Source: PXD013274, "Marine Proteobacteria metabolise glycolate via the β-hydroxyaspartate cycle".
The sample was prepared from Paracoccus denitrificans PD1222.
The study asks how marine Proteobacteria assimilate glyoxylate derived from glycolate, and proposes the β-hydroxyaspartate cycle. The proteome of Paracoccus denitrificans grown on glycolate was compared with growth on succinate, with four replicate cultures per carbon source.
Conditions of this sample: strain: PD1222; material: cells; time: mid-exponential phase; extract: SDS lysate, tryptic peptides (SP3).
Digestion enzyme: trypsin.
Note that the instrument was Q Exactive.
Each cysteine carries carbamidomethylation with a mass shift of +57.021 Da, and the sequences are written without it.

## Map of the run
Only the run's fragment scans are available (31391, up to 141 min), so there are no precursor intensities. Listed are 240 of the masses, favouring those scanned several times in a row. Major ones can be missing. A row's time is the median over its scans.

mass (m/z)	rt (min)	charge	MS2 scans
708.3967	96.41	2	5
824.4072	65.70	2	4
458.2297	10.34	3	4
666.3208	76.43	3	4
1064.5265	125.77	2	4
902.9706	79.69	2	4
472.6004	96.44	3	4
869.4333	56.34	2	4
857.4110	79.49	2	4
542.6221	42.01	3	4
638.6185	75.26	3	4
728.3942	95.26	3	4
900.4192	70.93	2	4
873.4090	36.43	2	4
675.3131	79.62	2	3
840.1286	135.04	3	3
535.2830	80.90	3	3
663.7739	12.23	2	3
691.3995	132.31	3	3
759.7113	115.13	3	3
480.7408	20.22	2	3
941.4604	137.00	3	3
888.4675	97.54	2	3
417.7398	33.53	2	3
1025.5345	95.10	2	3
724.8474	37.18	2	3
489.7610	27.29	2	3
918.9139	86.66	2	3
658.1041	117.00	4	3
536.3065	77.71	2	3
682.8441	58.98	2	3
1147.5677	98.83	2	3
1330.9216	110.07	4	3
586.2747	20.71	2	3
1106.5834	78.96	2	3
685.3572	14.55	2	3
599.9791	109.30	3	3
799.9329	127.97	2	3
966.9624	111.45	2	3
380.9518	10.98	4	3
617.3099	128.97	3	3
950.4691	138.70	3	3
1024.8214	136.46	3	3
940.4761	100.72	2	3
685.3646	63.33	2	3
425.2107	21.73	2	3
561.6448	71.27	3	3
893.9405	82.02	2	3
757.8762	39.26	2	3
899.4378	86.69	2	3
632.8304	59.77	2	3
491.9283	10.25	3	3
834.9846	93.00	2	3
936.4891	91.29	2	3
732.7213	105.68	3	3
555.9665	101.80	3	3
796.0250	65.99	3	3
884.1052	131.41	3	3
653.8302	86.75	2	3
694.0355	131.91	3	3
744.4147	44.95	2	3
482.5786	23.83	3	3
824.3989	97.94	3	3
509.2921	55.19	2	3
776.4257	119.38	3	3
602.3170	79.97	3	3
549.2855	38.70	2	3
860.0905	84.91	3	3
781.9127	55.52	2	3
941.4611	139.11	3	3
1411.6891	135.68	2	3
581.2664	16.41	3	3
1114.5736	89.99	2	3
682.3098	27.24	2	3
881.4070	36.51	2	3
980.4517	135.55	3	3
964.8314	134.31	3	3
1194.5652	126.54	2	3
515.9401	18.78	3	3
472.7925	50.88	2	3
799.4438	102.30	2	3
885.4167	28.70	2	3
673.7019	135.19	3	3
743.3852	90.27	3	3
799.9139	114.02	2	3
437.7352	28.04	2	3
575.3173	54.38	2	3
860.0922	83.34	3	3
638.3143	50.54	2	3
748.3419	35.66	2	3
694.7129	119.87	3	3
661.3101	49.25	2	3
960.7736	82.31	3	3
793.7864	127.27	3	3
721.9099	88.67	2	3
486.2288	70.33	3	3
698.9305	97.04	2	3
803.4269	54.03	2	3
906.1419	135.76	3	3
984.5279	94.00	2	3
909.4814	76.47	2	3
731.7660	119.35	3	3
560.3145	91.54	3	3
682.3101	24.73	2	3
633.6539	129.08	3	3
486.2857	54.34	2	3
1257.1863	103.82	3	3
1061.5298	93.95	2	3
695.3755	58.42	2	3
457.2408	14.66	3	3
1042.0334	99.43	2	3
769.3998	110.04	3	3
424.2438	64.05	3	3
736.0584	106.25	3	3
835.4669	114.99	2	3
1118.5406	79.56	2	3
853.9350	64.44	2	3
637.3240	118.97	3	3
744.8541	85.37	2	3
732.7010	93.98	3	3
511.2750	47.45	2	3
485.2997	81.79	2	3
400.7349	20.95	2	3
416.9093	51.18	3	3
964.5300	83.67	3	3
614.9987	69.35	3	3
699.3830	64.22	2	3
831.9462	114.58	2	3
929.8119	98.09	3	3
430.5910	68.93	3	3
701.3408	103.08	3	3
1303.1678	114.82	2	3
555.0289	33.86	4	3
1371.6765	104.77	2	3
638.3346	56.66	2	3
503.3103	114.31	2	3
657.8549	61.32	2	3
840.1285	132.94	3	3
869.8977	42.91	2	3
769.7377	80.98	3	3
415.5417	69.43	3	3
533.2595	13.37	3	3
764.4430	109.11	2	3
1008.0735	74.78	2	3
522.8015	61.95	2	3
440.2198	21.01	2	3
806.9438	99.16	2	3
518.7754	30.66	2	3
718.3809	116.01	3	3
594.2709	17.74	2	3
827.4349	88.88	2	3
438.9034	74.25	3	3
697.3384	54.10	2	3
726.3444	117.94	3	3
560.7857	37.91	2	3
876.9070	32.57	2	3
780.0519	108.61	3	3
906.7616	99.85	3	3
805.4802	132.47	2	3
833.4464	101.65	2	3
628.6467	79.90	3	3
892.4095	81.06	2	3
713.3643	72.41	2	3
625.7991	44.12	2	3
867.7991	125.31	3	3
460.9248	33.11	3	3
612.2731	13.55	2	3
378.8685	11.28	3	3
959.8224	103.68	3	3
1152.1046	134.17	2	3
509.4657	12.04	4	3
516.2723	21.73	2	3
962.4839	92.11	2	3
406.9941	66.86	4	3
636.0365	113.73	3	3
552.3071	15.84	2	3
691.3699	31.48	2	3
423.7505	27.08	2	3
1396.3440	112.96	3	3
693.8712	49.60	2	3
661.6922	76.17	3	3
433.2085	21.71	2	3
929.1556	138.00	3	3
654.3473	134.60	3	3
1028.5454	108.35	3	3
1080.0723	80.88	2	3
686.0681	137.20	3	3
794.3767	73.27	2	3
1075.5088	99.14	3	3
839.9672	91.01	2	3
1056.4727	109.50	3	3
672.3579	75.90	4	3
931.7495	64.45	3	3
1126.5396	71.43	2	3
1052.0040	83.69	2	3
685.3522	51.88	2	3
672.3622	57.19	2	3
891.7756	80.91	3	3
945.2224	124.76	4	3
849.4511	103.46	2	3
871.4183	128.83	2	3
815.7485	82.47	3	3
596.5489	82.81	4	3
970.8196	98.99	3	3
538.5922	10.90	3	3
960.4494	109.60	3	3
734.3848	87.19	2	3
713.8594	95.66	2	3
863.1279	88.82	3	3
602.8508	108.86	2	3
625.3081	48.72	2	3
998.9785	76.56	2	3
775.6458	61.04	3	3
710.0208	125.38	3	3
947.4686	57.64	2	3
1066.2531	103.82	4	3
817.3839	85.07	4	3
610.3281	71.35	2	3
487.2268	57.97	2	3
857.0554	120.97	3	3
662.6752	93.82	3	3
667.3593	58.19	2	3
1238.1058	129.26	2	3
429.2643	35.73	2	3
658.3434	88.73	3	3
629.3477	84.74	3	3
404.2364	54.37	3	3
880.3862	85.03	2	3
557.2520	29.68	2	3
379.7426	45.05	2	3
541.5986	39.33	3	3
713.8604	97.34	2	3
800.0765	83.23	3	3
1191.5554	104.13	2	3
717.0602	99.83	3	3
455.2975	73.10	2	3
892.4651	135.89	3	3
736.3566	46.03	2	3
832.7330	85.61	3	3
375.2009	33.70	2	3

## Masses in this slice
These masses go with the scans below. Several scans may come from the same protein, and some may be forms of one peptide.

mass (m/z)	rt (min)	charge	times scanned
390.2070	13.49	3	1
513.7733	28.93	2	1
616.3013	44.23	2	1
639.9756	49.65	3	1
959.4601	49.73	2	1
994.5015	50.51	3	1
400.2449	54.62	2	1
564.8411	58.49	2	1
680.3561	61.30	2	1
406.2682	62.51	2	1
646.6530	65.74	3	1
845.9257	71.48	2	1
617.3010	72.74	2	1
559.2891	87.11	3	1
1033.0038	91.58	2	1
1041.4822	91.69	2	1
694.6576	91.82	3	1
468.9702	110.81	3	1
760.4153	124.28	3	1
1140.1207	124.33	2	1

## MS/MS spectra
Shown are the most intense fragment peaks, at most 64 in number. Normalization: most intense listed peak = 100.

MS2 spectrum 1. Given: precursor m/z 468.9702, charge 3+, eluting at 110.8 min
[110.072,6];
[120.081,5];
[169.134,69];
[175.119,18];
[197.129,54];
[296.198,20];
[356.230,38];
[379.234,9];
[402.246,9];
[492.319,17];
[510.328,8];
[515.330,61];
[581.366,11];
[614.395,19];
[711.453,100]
First choice: unidentified

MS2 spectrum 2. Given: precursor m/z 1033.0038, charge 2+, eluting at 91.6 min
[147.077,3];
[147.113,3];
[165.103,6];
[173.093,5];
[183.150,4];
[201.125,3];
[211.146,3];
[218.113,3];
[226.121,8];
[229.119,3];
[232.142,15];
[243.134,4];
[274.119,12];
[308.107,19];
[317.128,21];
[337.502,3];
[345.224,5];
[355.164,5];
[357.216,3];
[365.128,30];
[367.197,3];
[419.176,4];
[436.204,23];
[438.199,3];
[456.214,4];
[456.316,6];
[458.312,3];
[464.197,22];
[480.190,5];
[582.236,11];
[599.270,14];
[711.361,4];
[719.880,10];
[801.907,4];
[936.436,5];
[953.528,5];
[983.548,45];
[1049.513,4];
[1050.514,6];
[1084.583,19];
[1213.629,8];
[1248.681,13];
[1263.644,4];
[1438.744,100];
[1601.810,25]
First choice: FCGVYPQETPGGWQLIGR, probability 99%
Matched peaks: 232.142 y2, 345.224 y3, 458.312 y4, 983.548 y9, 1084.583 y10, 1213.629 y11, 1438.744 y13, 719.880 y13 2+, 1601.810 y14, 308.107 b2, 365.128 b3, 464.197 b4, 711.361 y13-NH3 2+, 436.204 a4, 226.121 internal PQ, 317.128 internal CGV, 355.164 internal PQE, 480.190 internal CGVY

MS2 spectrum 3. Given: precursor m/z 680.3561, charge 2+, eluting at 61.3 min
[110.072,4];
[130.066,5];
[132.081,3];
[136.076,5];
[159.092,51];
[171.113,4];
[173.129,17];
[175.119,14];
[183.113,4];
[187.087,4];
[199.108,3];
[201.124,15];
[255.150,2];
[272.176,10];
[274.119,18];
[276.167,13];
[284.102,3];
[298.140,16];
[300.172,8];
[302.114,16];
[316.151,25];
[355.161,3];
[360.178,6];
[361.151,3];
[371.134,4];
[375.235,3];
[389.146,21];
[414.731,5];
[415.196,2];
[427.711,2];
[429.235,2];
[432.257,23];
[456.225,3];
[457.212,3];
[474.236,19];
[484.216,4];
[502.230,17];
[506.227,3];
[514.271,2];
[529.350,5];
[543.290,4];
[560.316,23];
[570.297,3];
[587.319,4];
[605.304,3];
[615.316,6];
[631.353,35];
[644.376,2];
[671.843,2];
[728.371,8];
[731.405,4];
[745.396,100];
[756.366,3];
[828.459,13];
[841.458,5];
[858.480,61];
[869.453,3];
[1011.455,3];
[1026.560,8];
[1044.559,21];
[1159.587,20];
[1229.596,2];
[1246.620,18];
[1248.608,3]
First choice: ISDWLNAQGVTR, probability 99%
Matched peaks: 175.119 y1, 276.167 y2, 375.235 y3, 432.257 y4, 560.316 y5, 631.353 y6, 745.396 y7, 858.480 y8, 1044.559 y9, 1159.587 y10, 1246.620 y11, 201.124 b2, 316.151 b3, 502.230 b4, 615.316 b5, 543.290 y5-NH3, 728.371 y7-NH3, 841.458 y8-NH3, 514.271 y9-NH3 2+, 1229.596 y11-NH3, 183.113 b2-H2O, 298.140 b3-H2O, 484.216 b4-H2O, 173.129 a2, 474.236 a4, 587.319 a5, 671.843 prec-NH3 2+, 272.176 internal WL-CO, 274.119 internal DW-CO, 300.172 internal WL, 302.114 internal DW, 371.134 internal SDW-H2O, 389.146 internal SDW, 415.196 internal DWL, 159.092 W immonium

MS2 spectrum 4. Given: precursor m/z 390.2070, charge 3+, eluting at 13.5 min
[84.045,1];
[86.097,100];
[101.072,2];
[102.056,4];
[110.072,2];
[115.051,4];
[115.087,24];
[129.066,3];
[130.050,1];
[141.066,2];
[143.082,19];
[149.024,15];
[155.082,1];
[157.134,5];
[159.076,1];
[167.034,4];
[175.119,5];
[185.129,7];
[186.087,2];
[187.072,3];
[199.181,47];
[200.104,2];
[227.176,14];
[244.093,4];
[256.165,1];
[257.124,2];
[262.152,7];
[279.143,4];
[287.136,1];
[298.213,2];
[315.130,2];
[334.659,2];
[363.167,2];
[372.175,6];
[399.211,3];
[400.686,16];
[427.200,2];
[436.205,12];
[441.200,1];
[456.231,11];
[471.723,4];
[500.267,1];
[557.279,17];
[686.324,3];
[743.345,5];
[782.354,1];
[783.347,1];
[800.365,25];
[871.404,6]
First choice: LLAAGGETGHSR, probability 99%
Matched peaks: 175.119 y1, 262.152 y2, 399.211 y3, 456.231 y4, 557.279 y5, 279.143 y5 2+, 686.324 y6, 743.345 y7, 372.175 y7 2+, 800.365 y8, 400.686 y8 2+, 871.404 y9, 436.205 y9 2+, 471.723 y10 2+, 227.176 b2, 298.213 b3, 334.659 y6-H2O 2+, 363.167 y7-H2O 2+, 782.354 y8-H2O, 427.200 y9-H2O 2+, 199.181 a2, 101.072 internal AG-CO, 115.051 internal GG, 115.087 internal AA-CO, 129.066 internal AG, 141.066 internal TG-H2O, 143.082 internal AA, 157.134 internal LA-CO, 159.076 internal TG, 185.129 internal LA, 186.087 internal AGG, 187.072 internal GE, 200.104 internal AAG, 244.093 internal GGE, 256.165 internal LAA, 257.124 internal AAGG, 315.130 internal AGGE, 84.045 E-H2O immonium, 86.097 L/I immonium, 102.056 E immonium, 110.072 H immonium

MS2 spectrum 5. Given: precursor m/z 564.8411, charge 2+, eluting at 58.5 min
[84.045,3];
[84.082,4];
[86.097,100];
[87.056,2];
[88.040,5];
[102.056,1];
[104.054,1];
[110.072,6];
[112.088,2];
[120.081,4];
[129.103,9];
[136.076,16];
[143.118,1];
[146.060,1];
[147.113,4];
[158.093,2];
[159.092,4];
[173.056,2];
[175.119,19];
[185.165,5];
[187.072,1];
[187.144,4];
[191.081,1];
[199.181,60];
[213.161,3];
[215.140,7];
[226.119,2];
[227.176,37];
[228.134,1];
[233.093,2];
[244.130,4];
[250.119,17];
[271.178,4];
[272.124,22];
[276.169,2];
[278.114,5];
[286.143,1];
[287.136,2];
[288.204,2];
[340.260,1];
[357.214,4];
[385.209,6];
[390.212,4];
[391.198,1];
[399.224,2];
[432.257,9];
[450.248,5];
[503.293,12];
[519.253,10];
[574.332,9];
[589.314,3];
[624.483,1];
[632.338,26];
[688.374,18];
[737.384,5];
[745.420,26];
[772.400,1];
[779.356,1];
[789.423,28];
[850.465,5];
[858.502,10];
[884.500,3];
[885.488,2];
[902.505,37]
First choice: LILTNAAGSLR, probability 99%
Matched peaks: 175.119 y1, 288.204 y2, 432.257 y4, 503.293 y5, 574.332 y6, 688.374 y7, 789.423 y8, 902.505 y9, 227.176 b2, 340.260 b3, 158.093 y1-NH3, 271.178 y2-NH3, 772.400 y8-NH3, 884.500 y9-H2O, 885.488 y9-NH3, 199.181 a2, 187.144 internal LT-CO, 215.140 internal LT, 287.136 internal TNA, 86.097 L/I immonium, 87.056 N immonium, 112.088 R-NH3 immonium
Apparently also in the isolation window: GDVLLLENTR [z=2] - 173.056 b2, 272.124 b3, 276.169 y2, 385.209 b4, 390.212 y3, 519.253 y4, 632.338 y5, 745.420 y6, 858.502 y7

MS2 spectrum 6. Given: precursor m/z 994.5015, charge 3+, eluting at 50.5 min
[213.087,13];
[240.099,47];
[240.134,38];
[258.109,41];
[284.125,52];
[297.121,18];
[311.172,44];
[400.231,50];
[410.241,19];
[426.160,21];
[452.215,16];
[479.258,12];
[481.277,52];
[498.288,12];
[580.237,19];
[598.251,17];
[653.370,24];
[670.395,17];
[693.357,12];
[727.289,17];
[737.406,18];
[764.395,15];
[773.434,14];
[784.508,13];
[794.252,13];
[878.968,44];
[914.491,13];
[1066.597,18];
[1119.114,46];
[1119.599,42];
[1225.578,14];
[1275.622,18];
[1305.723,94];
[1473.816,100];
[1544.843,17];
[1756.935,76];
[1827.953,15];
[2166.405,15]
First choice: EQGEATEPAAAVAPDAPAPAAAPVEAAKPQR, probability 90%
Matched peaks: 400.231 y3, 670.395 y6, 498.288 y9 2+, 1066.597 y10, 1305.723 y13, 653.370 y13 2+, 1473.816 y15, 737.406 y15 2+, 1544.843 y16, 1756.935 y18, 878.968 y18 2+, 1827.953 y19, 914.491 y19 2+, 1119.114 y24 2+, 258.109 b2, 1225.578 b13, 240.099 b2-H2O, 297.121 b3-H2O, 426.160 b4-H2O, 598.251 b6-H2O, 727.289 b7-H2O, 213.087 internal PD, 240.134 internal PAA, 284.125 internal APD, 311.172 internal PAAA, 410.241 internal PAAAV, 452.215 internal PDAPA, 479.258 internal PAPAAA, 481.277 internal PAAAVA

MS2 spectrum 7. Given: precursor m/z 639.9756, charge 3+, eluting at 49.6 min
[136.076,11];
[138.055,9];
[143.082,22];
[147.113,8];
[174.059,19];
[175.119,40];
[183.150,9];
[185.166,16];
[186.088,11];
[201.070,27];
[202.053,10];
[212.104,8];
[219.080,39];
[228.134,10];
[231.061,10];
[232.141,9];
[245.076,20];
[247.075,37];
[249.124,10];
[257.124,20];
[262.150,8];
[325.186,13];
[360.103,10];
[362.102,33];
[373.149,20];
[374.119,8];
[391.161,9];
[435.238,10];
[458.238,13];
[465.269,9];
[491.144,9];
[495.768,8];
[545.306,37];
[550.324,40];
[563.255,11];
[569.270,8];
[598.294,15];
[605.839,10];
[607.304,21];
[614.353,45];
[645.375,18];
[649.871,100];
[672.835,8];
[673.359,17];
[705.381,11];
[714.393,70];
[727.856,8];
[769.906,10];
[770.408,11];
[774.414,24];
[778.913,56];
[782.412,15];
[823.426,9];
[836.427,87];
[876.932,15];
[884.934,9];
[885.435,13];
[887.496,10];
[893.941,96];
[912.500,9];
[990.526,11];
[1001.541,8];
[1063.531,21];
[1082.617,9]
First choice: MDDEEAQGLAGRPLPYR, probability 99%
Matched peaks: 175.119 y1, 435.238 y3, 645.375 y5, 465.269 y8 2+, 550.324 y10 2+, 614.353 y11 2+, 649.871 y12 2+, 714.393 y13 2+, 778.913 y14 2+, 836.427 y15 2+, 893.941 y16 2+, 247.075 b2, 362.102 b3, 491.144 b4, 912.500 y8-NH3, 1082.617 y10-NH3, 605.839 y11-NH3 2+, 705.381 y13-H2O 2+, 769.906 y14-H2O 2+, 770.408 y14-NH3 2+, 884.934 y16-H2O 2+, 885.435 y16-NH3 2+, 219.080 a2, 186.088 internal QG, 231.061 internal DD, 245.076 internal DE, 257.124 internal AQG, 360.103 internal DDE, 374.119 internal DEE, 136.076 Y immonium

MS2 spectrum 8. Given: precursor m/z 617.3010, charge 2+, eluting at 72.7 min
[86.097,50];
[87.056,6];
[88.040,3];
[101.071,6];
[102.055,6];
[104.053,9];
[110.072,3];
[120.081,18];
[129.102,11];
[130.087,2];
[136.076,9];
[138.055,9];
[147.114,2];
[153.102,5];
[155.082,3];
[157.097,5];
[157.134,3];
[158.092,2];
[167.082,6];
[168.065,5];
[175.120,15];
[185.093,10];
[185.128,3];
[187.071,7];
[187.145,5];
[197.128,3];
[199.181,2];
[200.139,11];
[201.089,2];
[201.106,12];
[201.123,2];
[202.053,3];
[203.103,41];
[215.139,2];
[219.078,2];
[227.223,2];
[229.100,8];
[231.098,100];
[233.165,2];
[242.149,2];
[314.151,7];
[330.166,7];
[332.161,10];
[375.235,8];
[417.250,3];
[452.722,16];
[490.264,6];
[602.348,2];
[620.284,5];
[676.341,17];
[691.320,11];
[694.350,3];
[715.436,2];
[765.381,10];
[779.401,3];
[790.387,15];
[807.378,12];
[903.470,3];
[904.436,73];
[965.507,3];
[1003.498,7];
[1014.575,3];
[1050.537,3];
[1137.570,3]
First choice: TEVPMWDLSR, probability 99%
Matched peaks: 175.120 y1, 375.235 y3, 490.264 y4, 676.341 y5, 807.378 y6, 904.436 y7, 452.722 y7 2+, 1003.498 y8, 231.098 b2, 330.166 b3, 158.092 y1-NH3, 203.103 a2, 197.128 internal VP, 201.106 internal PM-CO, 201.123 internal LS, 229.100 internal PM, 86.097 L/I immonium, 88.040 D immonium, 102.055 E immonium, 104.053 M immonium

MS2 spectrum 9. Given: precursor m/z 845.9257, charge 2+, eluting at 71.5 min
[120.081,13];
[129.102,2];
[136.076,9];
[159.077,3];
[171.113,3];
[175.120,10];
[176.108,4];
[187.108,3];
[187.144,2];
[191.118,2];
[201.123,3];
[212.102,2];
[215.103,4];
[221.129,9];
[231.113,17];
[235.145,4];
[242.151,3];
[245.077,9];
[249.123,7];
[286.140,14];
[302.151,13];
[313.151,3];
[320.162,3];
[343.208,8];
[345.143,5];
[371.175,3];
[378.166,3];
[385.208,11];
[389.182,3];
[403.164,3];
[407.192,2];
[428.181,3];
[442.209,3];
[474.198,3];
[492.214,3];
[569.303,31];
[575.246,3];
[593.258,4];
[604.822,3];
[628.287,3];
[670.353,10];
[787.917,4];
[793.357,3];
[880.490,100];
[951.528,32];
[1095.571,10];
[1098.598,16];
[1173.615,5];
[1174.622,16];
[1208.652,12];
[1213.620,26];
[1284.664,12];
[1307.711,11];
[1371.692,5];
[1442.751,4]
First choice: FTASADFAPITPERPA, probability 99%
Matched peaks: 187.108 y2, 343.208 y3, 569.303 y5, 670.353 y6, 880.490 y8, 951.528 y9, 1098.598 y10, 1213.620 y11, 1284.664 y12, 1371.692 y13, 249.123 b2, 320.162 b3, 407.192 b4, 593.258 b6, 231.113 b2-H2O, 302.151 b3-H2O, 389.182 b4-H2O, 575.246 b6-H2O, 793.357 b8-H2O, 221.129 a2, 159.077 internal AS, 345.143 internal ASAD, 120.081 F immonium

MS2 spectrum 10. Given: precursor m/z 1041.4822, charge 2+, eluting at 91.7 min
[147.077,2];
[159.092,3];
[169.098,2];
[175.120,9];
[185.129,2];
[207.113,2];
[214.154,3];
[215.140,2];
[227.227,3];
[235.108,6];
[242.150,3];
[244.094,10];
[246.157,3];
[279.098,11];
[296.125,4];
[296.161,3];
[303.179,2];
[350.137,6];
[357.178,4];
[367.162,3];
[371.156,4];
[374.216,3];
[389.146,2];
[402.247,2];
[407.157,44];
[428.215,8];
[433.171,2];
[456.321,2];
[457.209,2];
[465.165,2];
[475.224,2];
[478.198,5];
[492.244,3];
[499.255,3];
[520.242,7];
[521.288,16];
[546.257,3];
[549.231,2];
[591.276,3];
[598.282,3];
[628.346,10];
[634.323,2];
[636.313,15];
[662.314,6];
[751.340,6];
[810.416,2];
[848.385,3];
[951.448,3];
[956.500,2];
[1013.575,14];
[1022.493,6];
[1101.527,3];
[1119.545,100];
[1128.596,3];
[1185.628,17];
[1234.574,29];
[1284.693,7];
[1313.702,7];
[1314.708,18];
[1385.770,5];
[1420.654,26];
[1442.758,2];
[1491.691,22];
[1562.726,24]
First choice: YDQIAAWDPATVDDFAQR, probability 99%
Matched peaks: 175.120 y1, 303.179 y2, 374.216 y3, 521.288 y4, 636.313 y5, 751.340 y6, 951.448 y8, 1022.493 y9, 1119.545 y10, 1234.574 y11, 1420.654 y12, 1491.691 y13, 1562.726 y14, 279.098 b2, 407.157 b3, 520.242 b4, 591.276 b5, 662.314 b6, 1101.527 y10-H2O, 389.146 b3-H2O, 492.244 a4, 634.323 a6, 169.098 internal PA, 185.129 internal IA, 214.154 internal QI-CO, 242.150 internal QI, 244.094 internal DQ, 357.178 internal DQI, 428.215 internal DQIA, 159.092 W immonium

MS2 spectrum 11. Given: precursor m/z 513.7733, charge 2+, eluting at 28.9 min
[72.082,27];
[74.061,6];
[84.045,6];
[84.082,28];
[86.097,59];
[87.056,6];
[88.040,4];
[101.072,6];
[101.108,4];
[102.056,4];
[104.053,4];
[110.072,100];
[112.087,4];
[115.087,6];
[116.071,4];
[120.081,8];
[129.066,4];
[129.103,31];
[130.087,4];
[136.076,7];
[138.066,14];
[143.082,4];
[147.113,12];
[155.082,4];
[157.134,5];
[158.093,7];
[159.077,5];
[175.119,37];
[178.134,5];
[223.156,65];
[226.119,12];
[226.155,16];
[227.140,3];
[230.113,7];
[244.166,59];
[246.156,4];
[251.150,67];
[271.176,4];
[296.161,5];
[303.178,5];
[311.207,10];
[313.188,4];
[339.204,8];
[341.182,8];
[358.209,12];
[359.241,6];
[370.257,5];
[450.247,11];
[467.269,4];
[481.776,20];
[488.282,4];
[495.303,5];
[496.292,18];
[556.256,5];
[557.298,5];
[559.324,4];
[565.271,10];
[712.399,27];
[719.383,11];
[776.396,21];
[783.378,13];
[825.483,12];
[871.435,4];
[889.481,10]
First choice: HLGM(+15.99)TLNPK, probability 90%
Matched peaks: 147.113 y1, 244.166 y2, 358.209 y3, 719.383 y6, 776.396 y7, 889.481 y8, 251.150 b2, 556.256 b5, 783.378 b7, 129.103 y1-H2O, 130.087 y1-NH3, 226.155 y2-H2O, 227.140 y2-NH3, 341.182 y3-NH3, 712.399 y7-CH4SO, 825.483 y8-CH4SO, 223.156 a2, 481.776 prec-CH4SO 2+, 74.061 T immonium, 84.082 K-NH3 immonium, 86.097 L/I immonium, 87.056 N immonium, 101.108 K immonium, 104.053 M immonium, 110.072 H immonium

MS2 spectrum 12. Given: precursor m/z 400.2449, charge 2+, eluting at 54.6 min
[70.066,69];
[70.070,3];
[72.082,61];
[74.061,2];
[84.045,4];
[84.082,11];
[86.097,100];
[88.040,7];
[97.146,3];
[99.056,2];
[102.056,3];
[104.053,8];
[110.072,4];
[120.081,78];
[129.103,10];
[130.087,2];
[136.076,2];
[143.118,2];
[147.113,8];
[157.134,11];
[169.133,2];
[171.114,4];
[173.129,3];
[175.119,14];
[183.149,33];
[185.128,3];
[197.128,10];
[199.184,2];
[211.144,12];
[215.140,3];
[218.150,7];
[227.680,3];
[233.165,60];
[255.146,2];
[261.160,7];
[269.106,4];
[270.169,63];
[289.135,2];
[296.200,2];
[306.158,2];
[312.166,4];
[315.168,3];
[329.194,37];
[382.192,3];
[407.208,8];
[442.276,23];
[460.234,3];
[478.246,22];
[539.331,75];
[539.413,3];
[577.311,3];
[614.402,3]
First choice: FLPIGPR, probability 85%
Matched peaks: 175.119 y1, 329.194 y3, 442.276 y4, 539.331 y5, 270.169 y5 2+, 261.160 b2, 255.146 y2-NH3, 312.166 y3-NH3, 233.165 a2, 143.118 internal IG-CO, 171.114 internal IG, 183.149 internal LP-CO, 211.144 internal LP, 70.066 P immonium, 86.097 L/I immonium, 120.081 F immonium

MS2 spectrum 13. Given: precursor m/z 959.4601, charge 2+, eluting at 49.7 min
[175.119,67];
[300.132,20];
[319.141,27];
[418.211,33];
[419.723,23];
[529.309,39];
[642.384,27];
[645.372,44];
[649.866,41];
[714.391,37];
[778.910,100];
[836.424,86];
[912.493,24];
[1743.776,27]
Same neutral mass as scan 7, in a different charge state and at about the same time. Recurring here: that scan's y1, y5, y12 2+, y13 2+, y14 2+ and y15 2+.
First choice: MDDEEAQGLAGRPLPYR, probability 90%
Matched peaks: 175.119 y1, 645.372 y5, 649.866 y12 2+, 714.391 y13 2+, 778.910 y14 2+, 836.424 y15 2+, 1743.776 b16, 418.211 y3-NH3, 912.493 y8-NH3

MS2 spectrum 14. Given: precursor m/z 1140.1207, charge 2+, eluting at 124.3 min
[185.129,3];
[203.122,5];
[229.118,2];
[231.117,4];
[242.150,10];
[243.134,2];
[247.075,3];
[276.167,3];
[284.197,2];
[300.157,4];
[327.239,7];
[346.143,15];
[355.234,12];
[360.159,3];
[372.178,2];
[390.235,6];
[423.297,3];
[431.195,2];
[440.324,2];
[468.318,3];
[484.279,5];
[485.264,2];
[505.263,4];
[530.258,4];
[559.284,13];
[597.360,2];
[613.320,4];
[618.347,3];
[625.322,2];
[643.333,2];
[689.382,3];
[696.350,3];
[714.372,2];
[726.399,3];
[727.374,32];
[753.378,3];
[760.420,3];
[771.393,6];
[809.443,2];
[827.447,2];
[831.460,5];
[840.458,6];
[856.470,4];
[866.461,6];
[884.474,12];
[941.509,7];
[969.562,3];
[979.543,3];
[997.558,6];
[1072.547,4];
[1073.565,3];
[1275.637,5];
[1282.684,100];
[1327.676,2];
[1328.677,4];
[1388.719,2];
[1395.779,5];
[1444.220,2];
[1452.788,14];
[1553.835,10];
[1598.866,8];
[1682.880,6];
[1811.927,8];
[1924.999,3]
First choice: IAGLLEETGIPLMTLPAPGETR, probability 99%
Matched peaks: 276.167 y2, 559.284 y5, 727.374 y7, 840.458 y8, 941.509 y9, 1072.547 y10, 1282.684 y12, 1395.779 y13, 1452.788 y14, 1553.835 y15, 1682.880 y16, 1811.927 y17, 1924.999 y18, 185.129 b2, 242.150 b3, 355.234 b4, 468.318 b5, 597.360 b6, 726.399 b7, 827.447 b8, 884.474 b9, 997.558 b10, 689.382 y13-H2O 2+, 809.443 b8-H2O, 866.461 b9-H2O, 979.543 b10-H2O, 327.239 a4, 440.324 a5, 969.562 a10, 243.134 internal LE, 284.197 internal GLL, 372.178 internal LEE, 485.264 internal LLEE
Apparently also in the isolation window: VMDLASGGVSLAMDDNNKPLISDEIAAAIDTAAK [z=3] - 231.117 b2, 346.143 b3, 390.235 y4, 505.263 y5, 618.347 y6, 760.420 y8, 831.460 y9, 1275.637 y13, 1388.719 y14, 1598.866 y16

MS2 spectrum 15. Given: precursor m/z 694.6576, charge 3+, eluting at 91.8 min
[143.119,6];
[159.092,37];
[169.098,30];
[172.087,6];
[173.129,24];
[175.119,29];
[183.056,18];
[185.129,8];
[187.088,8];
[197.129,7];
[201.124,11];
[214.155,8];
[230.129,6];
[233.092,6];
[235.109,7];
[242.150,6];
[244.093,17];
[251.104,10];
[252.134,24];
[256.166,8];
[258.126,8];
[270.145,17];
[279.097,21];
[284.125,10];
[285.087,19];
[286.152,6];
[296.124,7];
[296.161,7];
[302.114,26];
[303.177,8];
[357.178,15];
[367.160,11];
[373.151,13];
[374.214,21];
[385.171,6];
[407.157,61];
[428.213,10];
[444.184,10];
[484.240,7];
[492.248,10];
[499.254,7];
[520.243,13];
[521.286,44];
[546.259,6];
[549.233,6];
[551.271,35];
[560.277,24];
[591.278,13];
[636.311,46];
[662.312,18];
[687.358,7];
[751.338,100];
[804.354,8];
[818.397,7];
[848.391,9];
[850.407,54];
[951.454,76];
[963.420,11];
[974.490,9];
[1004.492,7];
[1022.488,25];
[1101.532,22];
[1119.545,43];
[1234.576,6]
The same neutral mass as scan 10, in a different charge state and at about the same time. Shared peaks include that scan's y3, y4, y5, y6, y8, y9, y10 and y11.
First choice: YDQIAAWDPATVDDFAQR, probability 99%
Matched peaks: 175.119 y1, 303.177 y2, 374.214 y3, 521.286 y4, 636.311 y5, 751.338 y6, 850.407 y7, 951.454 y8, 1022.488 y9, 1119.545 y10, 560.277 y10 2+, 1234.576 y11, 279.097 b2, 407.157 b3, 520.243 b4, 591.278 b5, 662.312 b6, 848.391 b7, 963.420 b8, 286.152 y2-NH3, 1004.492 y9-H2O, 1101.532 y10-H2O, 551.271 y10-H2O 2+, 251.104 a2, 492.248 a4, 169.098 internal PA, 173.129 internal TV-CO, 185.129 internal IA, 201.124 internal TV, 214.155 internal QI-CO, 230.129 internal AW-CO, 242.150 internal QI, 244.093 internal DQ, 252.134 internal PAT-H2O, 256.166 internal IAA, 258.126 internal AW, 270.145 internal PAT, 284.125 internal DPA, 302.114 internal WD, 357.178 internal DQI, 373.151 internal AWD, 385.171 internal DPAT, 428.213 internal DQIA, 484.240 internal PATVD, 159.092 W immonium

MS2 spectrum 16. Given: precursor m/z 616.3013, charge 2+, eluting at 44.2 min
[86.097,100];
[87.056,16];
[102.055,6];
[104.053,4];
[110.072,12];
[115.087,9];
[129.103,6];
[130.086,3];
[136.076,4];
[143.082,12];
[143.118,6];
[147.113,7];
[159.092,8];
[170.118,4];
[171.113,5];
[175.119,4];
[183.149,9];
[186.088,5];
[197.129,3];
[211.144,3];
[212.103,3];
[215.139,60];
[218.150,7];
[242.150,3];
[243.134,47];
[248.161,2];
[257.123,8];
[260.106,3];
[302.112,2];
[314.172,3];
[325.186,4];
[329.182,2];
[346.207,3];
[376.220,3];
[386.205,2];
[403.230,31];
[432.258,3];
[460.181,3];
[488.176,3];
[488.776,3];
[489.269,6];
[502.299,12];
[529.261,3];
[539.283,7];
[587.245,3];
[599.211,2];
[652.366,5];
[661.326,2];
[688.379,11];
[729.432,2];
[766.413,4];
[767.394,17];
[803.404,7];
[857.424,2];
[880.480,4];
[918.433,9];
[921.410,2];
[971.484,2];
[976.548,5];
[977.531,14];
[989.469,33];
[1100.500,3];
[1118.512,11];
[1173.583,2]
First choice: IEADDWVGQAK, probability 99%
Matched peaks: 147.113 y1, 218.150 y2, 346.207 y3, 403.230 y4, 502.299 y5, 688.379 y6, 803.404 y7, 918.433 y8, 989.469 y9, 1118.512 y10, 243.134 b2, 314.172 b3, 129.103 y1-H2O, 130.086 y1-NH3, 329.182 y3-NH3, 386.205 y4-NH3, 1100.500 y10-H2O, 215.139 a2, 186.088 internal GQ, 257.123 internal GQA, 302.112 internal DW, 488.176 internal ADDW, 86.097 L/I immonium, 102.055 E immonium, 159.092 W immonium

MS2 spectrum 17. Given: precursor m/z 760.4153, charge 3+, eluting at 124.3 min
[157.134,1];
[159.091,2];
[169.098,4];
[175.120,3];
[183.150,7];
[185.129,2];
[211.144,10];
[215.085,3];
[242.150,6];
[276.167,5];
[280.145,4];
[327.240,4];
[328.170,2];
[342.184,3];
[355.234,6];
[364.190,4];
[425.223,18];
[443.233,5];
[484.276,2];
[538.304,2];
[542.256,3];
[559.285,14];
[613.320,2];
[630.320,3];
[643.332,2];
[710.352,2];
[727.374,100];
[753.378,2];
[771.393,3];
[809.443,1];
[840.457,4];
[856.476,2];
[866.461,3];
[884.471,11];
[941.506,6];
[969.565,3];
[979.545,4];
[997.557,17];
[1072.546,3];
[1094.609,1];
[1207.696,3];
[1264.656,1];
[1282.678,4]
Same neutral mass as scan 14, in a different charge state and at about the same time. Recurring here: that scan's b10, y2, y5, y7, y8, y9, y10 and y12.
First choice: IAGLLEETGIPLMTLPAPGETR, probability 99%
Matched peaks: 175.120 y1, 276.167 y2, 559.285 y5, 280.145 y5 2+, 630.320 y6, 727.374 y7, 364.190 y7 2+, 840.457 y8, 941.506 y9, 1072.546 y10, 1282.678 y12, 185.129 b2, 242.150 b3, 355.234 b4, 884.471 b9, 997.557 b10, 1094.609 b11, 1207.696 b12, 542.256 y5-NH3, 710.352 y7-NH3, 809.443 b8-H2O, 866.461 b9-H2O, 979.545 b10-H2O, 157.134 a2, 327.240 a4, 856.476 a9, 969.565 a10, 169.098 internal PA, 183.150 internal IP-CO, 211.144 internal IP, 342.184 internal PLM, 443.233 internal PLMT

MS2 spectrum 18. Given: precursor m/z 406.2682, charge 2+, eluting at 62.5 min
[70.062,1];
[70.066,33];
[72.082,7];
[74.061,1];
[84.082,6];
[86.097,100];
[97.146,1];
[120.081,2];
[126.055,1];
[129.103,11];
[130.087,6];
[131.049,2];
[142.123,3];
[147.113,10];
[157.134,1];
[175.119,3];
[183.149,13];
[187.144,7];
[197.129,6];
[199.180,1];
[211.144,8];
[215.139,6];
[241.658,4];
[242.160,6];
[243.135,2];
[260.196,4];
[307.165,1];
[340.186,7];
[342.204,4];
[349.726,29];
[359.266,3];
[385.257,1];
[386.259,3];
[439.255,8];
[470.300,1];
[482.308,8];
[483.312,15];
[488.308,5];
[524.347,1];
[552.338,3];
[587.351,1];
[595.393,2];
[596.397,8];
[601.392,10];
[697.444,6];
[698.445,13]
First choice: LPLEVLK, probability 99%
Matched peaks: 147.113 y1, 260.196 y2, 359.266 y3, 488.308 y4, 601.392 y5, 698.445 y6, 349.726 y6 2+, 211.144 b2, 552.338 b5, 129.103 y1-H2O, 130.087 y1-NH3, 470.300 y4-H2O, 183.149 a2, 524.347 a5, 215.139 internal LE-CO, 243.135 internal LE, 340.186 internal PLE, 342.204 internal LEV, 439.255 internal PLEV, 70.066 P immonium, 72.082 V immonium, 84.082 K-NH3 immonium, 86.097 L/I immonium

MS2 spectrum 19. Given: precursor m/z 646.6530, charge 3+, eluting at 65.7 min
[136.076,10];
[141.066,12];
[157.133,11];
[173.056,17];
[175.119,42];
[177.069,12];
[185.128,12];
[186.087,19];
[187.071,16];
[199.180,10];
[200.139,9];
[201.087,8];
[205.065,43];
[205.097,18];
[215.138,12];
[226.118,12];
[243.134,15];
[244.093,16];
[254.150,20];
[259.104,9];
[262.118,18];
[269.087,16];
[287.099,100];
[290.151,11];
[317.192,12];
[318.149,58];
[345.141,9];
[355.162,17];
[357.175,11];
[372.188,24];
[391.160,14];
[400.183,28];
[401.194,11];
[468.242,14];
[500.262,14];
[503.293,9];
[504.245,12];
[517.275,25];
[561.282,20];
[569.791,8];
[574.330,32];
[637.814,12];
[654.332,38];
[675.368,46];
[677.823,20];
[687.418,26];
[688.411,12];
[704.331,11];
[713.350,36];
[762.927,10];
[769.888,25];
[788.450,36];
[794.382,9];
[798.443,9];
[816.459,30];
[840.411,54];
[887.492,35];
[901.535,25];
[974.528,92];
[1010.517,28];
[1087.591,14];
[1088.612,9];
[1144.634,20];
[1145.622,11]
First choice: DGNIIATDQGIWHAEAAR, probability 99%
Matched peaks: 175.119 y1, 317.192 y3, 517.275 y5, 654.332 y6, 840.411 y7, 1010.517 y9, 569.791 y10 2+, 677.823 y12 2+, 713.350 y13 2+, 769.888 y14 2+, 173.056 b2, 287.099 b3, 400.183 b4, 468.242 y8-H2O 2+, 561.282 y10-NH3 2+, 269.087 b3-H2O, 259.104 a3, 372.188 a4, 345.141 internal TDQ
Apparently also in the isolation window: M(+15.99)GLSAELANTLR [z=2] - 205.065 b2, 318.149 b3, 503.293 y4, 574.330 y5, 687.418 y6, 816.459 y7, 887.492 y8, 974.528 y9, 1144.634 y11

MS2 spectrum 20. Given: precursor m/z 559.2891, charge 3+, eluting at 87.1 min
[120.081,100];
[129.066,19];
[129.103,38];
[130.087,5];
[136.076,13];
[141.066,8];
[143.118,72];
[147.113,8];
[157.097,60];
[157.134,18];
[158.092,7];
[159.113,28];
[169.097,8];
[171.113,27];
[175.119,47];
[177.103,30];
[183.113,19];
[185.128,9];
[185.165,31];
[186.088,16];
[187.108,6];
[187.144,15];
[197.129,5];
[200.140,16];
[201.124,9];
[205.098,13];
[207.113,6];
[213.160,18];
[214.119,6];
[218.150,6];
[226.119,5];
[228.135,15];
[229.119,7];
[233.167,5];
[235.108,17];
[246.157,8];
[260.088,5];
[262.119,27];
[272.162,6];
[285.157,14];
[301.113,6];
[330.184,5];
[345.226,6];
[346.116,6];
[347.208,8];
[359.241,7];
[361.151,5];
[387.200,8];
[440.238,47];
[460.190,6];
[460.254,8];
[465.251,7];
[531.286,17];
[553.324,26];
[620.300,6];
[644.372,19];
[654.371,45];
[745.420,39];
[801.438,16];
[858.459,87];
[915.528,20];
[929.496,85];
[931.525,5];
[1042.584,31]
First choice: VGAGDSFLAGFTLGHAR, probability 99%
Matched peaks: 175.119 y1, 246.157 y2, 440.238 y4, 553.324 y5, 654.371 y6, 801.438 y7, 858.459 y8, 929.496 y9, 465.251 y9 2+, 1042.584 y10, 157.097 b2, 228.135 b3, 285.157 b4, 158.092 y1-NH3, 129.103 a2, 200.140 a3, 129.066 internal GA, 143.118 internal LG-CO, 157.134 internal LA-CO, 171.113 internal LG, 177.103 internal GF-CO, 185.128 internal LA, 186.088 internal GAG, 205.098 internal GF, 207.113 internal SF-CO, 235.108 internal SF, 260.088 internal GDS, 272.162 internal TLG, 301.113 internal GAGD, 120.081 F immonium

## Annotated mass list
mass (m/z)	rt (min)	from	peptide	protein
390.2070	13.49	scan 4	LLAAGGETGHSR	Uncharacterized 22.9 kDa protein in nqo2 3'region (P29908)
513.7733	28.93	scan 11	HLGM(+15.99)TLNPK	-
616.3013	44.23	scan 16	IEADDWVGQAK	Uncharacterized 22.9 kDa protein in nqo2 3'region (P29908)
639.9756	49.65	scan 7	MDDEEAQGLAGRPLPYR	Phosphofructokinase (A1B0E9)
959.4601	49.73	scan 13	MDDEEAQGLAGRPLPYR	Phosphofructokinase (A1B0E9)
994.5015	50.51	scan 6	EQGEATEPAAAVAPDAPAPAAAPVEAAKPQR	-
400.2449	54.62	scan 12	FLPIGPR	Allophanate hydrolase subunit 2 (A1AYU2)
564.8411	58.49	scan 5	LILTNAAGSLR	Purine nucleoside phosphorylase (A1AZE2)
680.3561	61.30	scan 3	ISDWLNAQGVTR	Uncharacterized 22.9 kDa protein in nqo2 3'region (P29908)
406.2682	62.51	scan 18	LPLEVLK	Purine nucleoside phosphorylase (A1AZE2)
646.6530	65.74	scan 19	DGNIIATDQGIWHAEAAR	Phosphofructokinase (A1B0E9)
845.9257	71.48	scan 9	FTASADFAPITPERPA	Allophanate hydrolase subunit 2 (A1AYU2)
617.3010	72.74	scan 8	TEVPMWDLSR	Allophanate hydrolase subunit 2 (A1AYU2)
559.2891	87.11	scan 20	VGAGDSFLAGFTLGHAR	Phosphofructokinase (A1B0E9)
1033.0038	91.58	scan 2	FCGVYPQETPGGWQLIGR	Allophanate hydrolase subunit 2 (A1AYU2)
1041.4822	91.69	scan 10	YDQIAAWDPATVDDFAQR	Uncharacterized 22.9 kDa protein in nqo2 3'region (P29908)
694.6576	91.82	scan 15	YDQIAAWDPATVDDFAQR	Uncharacterized 22.9 kDa protein in nqo2 3'region (P29908)
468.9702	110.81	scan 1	no label	-
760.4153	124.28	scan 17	IAGLLEETGIPLMTLPAPGETR	Phosphofructokinase (A1B0E9)
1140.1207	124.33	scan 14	IAGLLEETGIPLMTLPAPGETR	Phosphofructokinase (A1B0E9)

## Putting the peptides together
- Scans 2, 8, 9 and 12: 4 peptides of Allophanate hydrolase subunit 2 (Pden_0322, A1AYU2). These scans cover residues 8-14, 166-193 and 507-522 of its 522 residues.
- Scans 3, 4, 10, 15 and 16: 4 peptides of Uncharacterized 22.9 kDa protein in nqo2 3'region (P29908). These scans cover residues 147-176 and 184-206 of its 214 residues.
- Scans 5 and 18: 2 peptides of Purine nucleoside phosphorylase (Pden_0524, A1AZE2). These scans cover residues 92-98 and 105-115 of its 267 residues.
- Scans 7, 13, 14, 17, 19 and 20: 4 peptides of Phosphofructokinase (Pden_0882, A1B0E9). These scans cover residues 71-92, 191-207, 233-250 and 257-273 of its 319 residues.